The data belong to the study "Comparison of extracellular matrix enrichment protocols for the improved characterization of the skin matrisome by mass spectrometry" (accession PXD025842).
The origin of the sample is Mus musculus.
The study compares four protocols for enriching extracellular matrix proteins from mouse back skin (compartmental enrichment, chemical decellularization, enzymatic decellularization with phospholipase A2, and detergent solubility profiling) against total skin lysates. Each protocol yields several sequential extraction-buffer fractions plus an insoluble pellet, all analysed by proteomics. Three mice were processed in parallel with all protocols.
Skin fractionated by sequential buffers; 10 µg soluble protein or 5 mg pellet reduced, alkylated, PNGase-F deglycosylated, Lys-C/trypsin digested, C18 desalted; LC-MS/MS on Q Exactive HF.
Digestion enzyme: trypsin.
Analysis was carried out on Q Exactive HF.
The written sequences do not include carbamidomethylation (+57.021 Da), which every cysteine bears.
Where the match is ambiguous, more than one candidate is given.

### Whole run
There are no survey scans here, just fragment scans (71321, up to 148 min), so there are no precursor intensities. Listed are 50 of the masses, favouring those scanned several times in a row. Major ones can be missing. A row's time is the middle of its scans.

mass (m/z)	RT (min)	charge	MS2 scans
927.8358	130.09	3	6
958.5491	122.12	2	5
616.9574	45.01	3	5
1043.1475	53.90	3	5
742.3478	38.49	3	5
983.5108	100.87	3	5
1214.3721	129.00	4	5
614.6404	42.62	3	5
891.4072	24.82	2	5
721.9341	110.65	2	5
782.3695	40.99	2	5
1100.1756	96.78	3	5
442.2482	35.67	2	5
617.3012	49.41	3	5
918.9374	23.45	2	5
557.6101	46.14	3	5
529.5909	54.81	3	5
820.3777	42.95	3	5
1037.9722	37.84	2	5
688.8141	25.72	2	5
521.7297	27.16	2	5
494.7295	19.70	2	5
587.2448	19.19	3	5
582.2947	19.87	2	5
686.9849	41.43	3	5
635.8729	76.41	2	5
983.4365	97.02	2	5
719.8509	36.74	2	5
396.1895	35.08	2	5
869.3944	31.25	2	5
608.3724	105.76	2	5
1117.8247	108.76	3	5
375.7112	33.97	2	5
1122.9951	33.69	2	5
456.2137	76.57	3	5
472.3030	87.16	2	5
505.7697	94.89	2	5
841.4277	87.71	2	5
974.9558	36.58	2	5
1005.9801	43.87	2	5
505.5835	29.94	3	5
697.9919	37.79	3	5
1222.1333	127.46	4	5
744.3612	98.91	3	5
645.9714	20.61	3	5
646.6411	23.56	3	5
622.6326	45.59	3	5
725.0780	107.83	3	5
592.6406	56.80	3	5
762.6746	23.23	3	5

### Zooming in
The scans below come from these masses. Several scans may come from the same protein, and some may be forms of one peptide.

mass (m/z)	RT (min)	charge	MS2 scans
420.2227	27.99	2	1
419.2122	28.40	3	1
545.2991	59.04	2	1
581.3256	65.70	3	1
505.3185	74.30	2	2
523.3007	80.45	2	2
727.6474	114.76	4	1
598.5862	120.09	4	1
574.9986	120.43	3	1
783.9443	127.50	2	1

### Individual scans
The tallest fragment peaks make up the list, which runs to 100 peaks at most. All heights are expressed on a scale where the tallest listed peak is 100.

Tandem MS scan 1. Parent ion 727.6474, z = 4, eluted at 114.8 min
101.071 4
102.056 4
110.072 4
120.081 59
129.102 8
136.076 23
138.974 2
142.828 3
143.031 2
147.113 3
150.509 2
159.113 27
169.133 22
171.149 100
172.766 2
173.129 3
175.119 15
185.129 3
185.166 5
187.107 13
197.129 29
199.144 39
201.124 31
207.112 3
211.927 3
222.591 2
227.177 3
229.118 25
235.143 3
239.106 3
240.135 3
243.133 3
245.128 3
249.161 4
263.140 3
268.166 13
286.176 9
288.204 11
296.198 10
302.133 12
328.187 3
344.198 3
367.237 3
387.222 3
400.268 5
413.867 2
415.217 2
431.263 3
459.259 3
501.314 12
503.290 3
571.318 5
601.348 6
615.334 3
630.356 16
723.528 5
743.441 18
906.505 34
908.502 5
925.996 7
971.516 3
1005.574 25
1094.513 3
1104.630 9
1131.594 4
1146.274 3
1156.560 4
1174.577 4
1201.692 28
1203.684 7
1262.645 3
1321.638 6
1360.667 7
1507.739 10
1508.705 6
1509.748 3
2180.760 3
Sequences that fit:
* VVSVDISFRPLN(+0.98)ETFPVVYIETPKR with an M+1 precursor (confidence 85%)
* another sequence or form (confidence 15%)
From: Pregnancy zone protein (Pzp, Q61838)
Annotated peaks: 102.06 imm E | 120.08 imm F | 136.08 imm Y | 159.11 VS-CO internal | 169.13 PV-CO internal | 171.15 a2 | 173.13 IS-CO internal | 175.12 y1 | 187.11 VS internal | 197.13 PV internal | 199.14 b2 | 201.12 IS internal | 229.12 DI internal | 235.14 VY-CO internal | 243.13 IE internal | 245.13 FP internal | 263.14 VY internal | 268.17 b3-H2O | 286.18 b3 | 296.20 PVV internal | 302.13 SVD internal | 328.19 VDI internal | 344.20 FPV internal | 367.24 b4-H2O | 400.27 y3 | 415.22 SVDI internal | 459.26 PVVY internal | 501.31 y4 | 503.29 y8 2+ | 601.35 y10 2+ | 630.36 y5 | 743.44 y6 | 906.51 y7 | 1005.57 y8 | 1104.63 y9 | 1201.69 y10

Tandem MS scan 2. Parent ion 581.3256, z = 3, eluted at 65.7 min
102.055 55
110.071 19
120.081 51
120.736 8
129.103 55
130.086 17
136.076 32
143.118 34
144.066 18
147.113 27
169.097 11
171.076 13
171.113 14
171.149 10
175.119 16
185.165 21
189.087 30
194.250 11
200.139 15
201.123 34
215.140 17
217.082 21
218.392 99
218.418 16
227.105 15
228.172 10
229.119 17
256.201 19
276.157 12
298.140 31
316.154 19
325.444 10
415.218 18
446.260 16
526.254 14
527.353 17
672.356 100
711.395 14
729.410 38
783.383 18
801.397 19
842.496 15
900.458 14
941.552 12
Sequences that fit:
* DTVVKSVIVEPEGIEK (confidence 99%)
From: Pregnancy zone protein (Pzp, Q61838)
Annotated peaks: 102.06 imm E | 129.10 y1-H2O | 130.09 y1-NH3 | 147.11 y1 | 189.09 a2 | 217.08 b2 | 276.16 y2 | 298.14 b3-H2O | 415.22 b4 | 446.26 y4 | 526.25 PEGIE internal | 672.36 y6 | 711.40 b7-H2O | 729.41 b7 | 783.38 y7-H2O | 801.40 y7 | 842.50 b8 | 900.46 y8

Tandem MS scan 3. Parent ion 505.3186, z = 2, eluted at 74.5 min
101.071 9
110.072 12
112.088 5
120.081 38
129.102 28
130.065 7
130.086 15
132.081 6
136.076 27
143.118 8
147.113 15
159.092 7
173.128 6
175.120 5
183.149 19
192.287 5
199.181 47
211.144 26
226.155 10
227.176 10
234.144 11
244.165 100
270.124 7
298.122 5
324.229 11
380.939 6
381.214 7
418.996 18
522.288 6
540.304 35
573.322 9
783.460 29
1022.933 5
Sequences that fit:
* IIPLLTDPK (confidence 99%)
From: Epoxide hydrolase 1 (Ephx1, Q9D379)
Annotated peaks: 129.10 y1-H2O | 130.09 y1-NH3 | 147.11 y1 | 183.15 IP-CO internal | 199.18 a2 | 211.14 IP internal | 226.16 y2-H2O | 227.18 b2 | 244.17 y2 | 324.23 b3 | 540.30 PLLTD internal | 573.32 y5 | 783.46 y7

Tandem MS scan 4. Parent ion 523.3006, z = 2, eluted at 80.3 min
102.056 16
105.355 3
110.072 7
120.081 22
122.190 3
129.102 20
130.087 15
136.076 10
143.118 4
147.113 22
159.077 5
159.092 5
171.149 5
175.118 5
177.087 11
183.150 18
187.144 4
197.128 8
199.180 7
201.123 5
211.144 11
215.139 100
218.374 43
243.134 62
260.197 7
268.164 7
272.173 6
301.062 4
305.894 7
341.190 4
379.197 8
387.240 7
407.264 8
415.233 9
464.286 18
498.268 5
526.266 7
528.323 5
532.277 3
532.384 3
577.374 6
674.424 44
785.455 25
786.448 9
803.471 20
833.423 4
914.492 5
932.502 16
Sequences that fit:
* LEEPLGFIK (confidence 99%)
From: Synaptophysin-like protein 2 (Sypl2, O89104)
Annotated peaks: 102.06 imm E | 120.08 imm F | 129.10 y1-H2O | 130.09 y1-NH3 | 147.11 y1 | 183.15 PL-CO internal | 211.14 PL internal | 215.14 a2 | 243.13 b2 | 260.20 y2 | 268.16 PLG internal | 407.26 y3 | 415.23 PLGF internal | 464.29 y4 | 577.37 y5 | 674.42 y6 | 785.46 y7-H2O | 786.45 y7-NH3 | 803.47 y7 | 914.49 y8-H2O | 932.50 y8

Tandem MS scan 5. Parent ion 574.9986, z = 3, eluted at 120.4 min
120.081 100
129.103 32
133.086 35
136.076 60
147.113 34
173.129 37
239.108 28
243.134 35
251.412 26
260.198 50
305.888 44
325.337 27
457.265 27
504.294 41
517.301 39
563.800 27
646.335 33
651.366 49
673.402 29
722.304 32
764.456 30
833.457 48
Sequences that fit:
* RFSIFLSLLEAADLK (confidence 99%)
From: Periostin (Postn, Q62009)
Annotated peaks: 120.08 imm F | 129.10 y1-H2O | 147.11 y1 | 243.13 LE internal | 260.20 y2 | 504.29 b4 | 517.30 y5 | 646.34 y6 | 651.37 b5 | 764.46 b6 | 833.46 b7-H2O

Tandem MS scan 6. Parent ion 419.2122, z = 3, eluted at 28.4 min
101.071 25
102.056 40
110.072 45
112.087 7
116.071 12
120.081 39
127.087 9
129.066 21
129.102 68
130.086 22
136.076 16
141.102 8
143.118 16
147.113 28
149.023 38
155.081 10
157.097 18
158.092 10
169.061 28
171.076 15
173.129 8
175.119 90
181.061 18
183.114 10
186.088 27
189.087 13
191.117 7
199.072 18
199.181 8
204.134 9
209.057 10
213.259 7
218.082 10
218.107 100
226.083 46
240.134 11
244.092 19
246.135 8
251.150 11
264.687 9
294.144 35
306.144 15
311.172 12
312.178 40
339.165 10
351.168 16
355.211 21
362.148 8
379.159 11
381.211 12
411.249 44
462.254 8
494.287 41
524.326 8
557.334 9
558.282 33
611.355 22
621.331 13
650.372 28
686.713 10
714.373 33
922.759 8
Sequences that fit:
* ENLGQGVM(+15.99)VHR (confidence 90%)
From: Epoxide hydrolase 1 (Ephx1, Q9D379)
Annotated peaks: 101.07 imm Q | 102.06 a1 | 110.07 imm H | 112.09 imm R-NH3 | 158.09 y1-NH3 | 175.12 y1 | 226.08 b2-H2O | 244.09 b2 | 312.18 y2 | 339.17 b3-H2O | 411.25 y3 | 494.29 y4-CH4SO | 558.28 y4 | 650.37 y6-CH4SO | 714.37 y6

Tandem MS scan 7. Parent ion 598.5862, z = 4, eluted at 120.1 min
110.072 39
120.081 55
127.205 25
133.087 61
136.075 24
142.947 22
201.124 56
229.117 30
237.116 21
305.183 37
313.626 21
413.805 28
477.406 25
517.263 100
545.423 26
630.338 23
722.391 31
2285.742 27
Sequences that fit:
* DIVTKN(+0.98)GVIHLIDEVLIPDSAK with an M+1 precursor (confidence 60%)
* another sequence or form (confidence 40%)
From: Periostin (Postn, Q62009), if the peptide is right
Annotated peaks: 110.07 imm H | 201.12 a2 | 229.12 b2 | 305.18 y3 | 517.26 y5 | 630.34 y6

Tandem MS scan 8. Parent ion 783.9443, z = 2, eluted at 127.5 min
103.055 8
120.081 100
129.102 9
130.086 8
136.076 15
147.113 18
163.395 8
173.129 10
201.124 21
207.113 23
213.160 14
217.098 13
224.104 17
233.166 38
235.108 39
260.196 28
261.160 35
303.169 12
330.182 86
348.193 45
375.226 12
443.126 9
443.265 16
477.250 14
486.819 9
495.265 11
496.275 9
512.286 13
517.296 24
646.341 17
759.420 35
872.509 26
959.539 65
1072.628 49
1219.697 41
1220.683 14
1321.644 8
Relative to scan 5, this peptide measures about 156.10 Da lighter. Recurring here: scan 5's y1, y2, y5 and y6. Shifted by that mass: that scan's b4 to 348.19 (b3 here), b5 to 495.27 (b4 here).
Sequences that fit:
* FSIFLSLLEAADLK (confidence 99%)
From: Periostin (Postn, Q62009)
Annotated peaks: 120.08 imm F | 129.10 y1-H2O | 130.09 y1-NH3 | 147.11 y1 | 173.13 SI-CO internal | 201.12 SI internal | 207.11 a2 | 217.10 b2-H2O | 233.17 IF-CO internal | 235.11 b2 | 260.20 y2 | 261.16 IF internal | 330.18 b3-H2O | 348.19 b3 | 375.23 y3 | 477.25 b4-H2O | 495.27 b4 | 517.30 y5 | 646.34 y6 | 759.42 y7 | 872.51 y8 | 959.54 y9 | 1072.63 y10 | 1219.70 y11

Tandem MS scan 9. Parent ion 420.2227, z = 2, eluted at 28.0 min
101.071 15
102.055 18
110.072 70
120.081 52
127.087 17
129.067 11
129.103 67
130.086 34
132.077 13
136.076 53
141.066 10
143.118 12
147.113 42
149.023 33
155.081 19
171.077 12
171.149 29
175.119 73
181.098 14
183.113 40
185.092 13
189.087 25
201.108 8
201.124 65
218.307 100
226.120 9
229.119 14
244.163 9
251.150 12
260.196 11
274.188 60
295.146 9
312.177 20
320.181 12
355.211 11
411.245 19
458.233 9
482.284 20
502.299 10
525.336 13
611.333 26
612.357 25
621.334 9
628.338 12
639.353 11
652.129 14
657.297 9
Sequences that fit:
* DLEGLHR (confidence 40%)
* DLEAHVR (confidence 20%)
* another sequence or form (confidence 40%)
The fragments do not clearly separate these candidates.
Annotated peaks (first sequence): 102.06 imm E | 110.07 imm H | 175.12 y1 | 201.12 a2 | 229.12 b2 | 312.18 y2 | 482.28 y4 | 611.33 y5

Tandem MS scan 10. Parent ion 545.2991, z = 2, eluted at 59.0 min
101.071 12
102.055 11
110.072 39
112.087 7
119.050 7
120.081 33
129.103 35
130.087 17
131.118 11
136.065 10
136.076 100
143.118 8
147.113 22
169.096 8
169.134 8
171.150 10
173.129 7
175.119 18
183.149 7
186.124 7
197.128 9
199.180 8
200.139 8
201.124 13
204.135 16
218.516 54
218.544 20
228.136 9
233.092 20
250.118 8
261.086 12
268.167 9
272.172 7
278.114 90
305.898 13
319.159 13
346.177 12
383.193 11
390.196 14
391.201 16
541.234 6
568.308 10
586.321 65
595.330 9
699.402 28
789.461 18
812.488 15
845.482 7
Sequences that fit:
* YNILPVADGK (confidence 99%)
From: Pregnancy zone protein (Pzp, Q61838)
Annotated peaks: 129.10 y1-H2O | 130.09 y1-NH3 | 136.08 imm Y | 147.11 y1 | 169.13 PV-CO internal | 186.12 y2-H2O | 197.13 PV internal | 200.14 NI-CO internal | 204.14 y2 | 228.14 NI internal | 250.12 a2 | 261.09 b2-NH3 | 268.17 PVA internal | 278.11 b2 | 319.16 y3 | 383.19 PVAD internal | 390.20 y4 | 391.20 b3 | 568.31 y6-H2O | 586.32 y6 | 699.40 y7 | 812.49 y8

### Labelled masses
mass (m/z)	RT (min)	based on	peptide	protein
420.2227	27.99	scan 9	DLEGLHR (only a guess)	-
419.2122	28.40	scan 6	ENLGQGVM(+15.99)VHR	Ephx1
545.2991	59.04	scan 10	YNILPVADGK	Pzp
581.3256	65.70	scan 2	DTVVKSVIVEPEGIEK	Pzp
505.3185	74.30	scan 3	IIPLLTDPK	Ephx1
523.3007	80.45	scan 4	LEEPLGFIK	Sypl2
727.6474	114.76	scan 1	VVSVDISFRPLN(+0.98)ETFPVVYIETPKR with an M+1 precursor	Pzp
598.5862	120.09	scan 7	DIVTKN(+0.98)GVIHLIDEVLIPDSAK with an M+1 precursor (uncertain)	Postn, if the peptide is right
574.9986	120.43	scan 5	RFSIFLSLLEAADLK	Postn
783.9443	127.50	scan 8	FSIFLSLLEAADLK	Postn

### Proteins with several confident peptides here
- Scans 1, 2 and 10: 3 peptides of Pregnancy zone protein (Pzp, Q61838). These scans cover residues 146-170, 909-924 and 1348-1357 of its 1495 residues.
- Scans 3 and 6: 2 peptides of Epoxide hydrolase 1 (Ephx1, Q9D379). These scans cover residues 160-168 and 376-386 of its 455 residues.
- Scans 5 and 8: 2 peptides of Periostin (Postn, Q62009). These scans cover residues 510-524 of its 838 residues. Scan 7 may belong here too.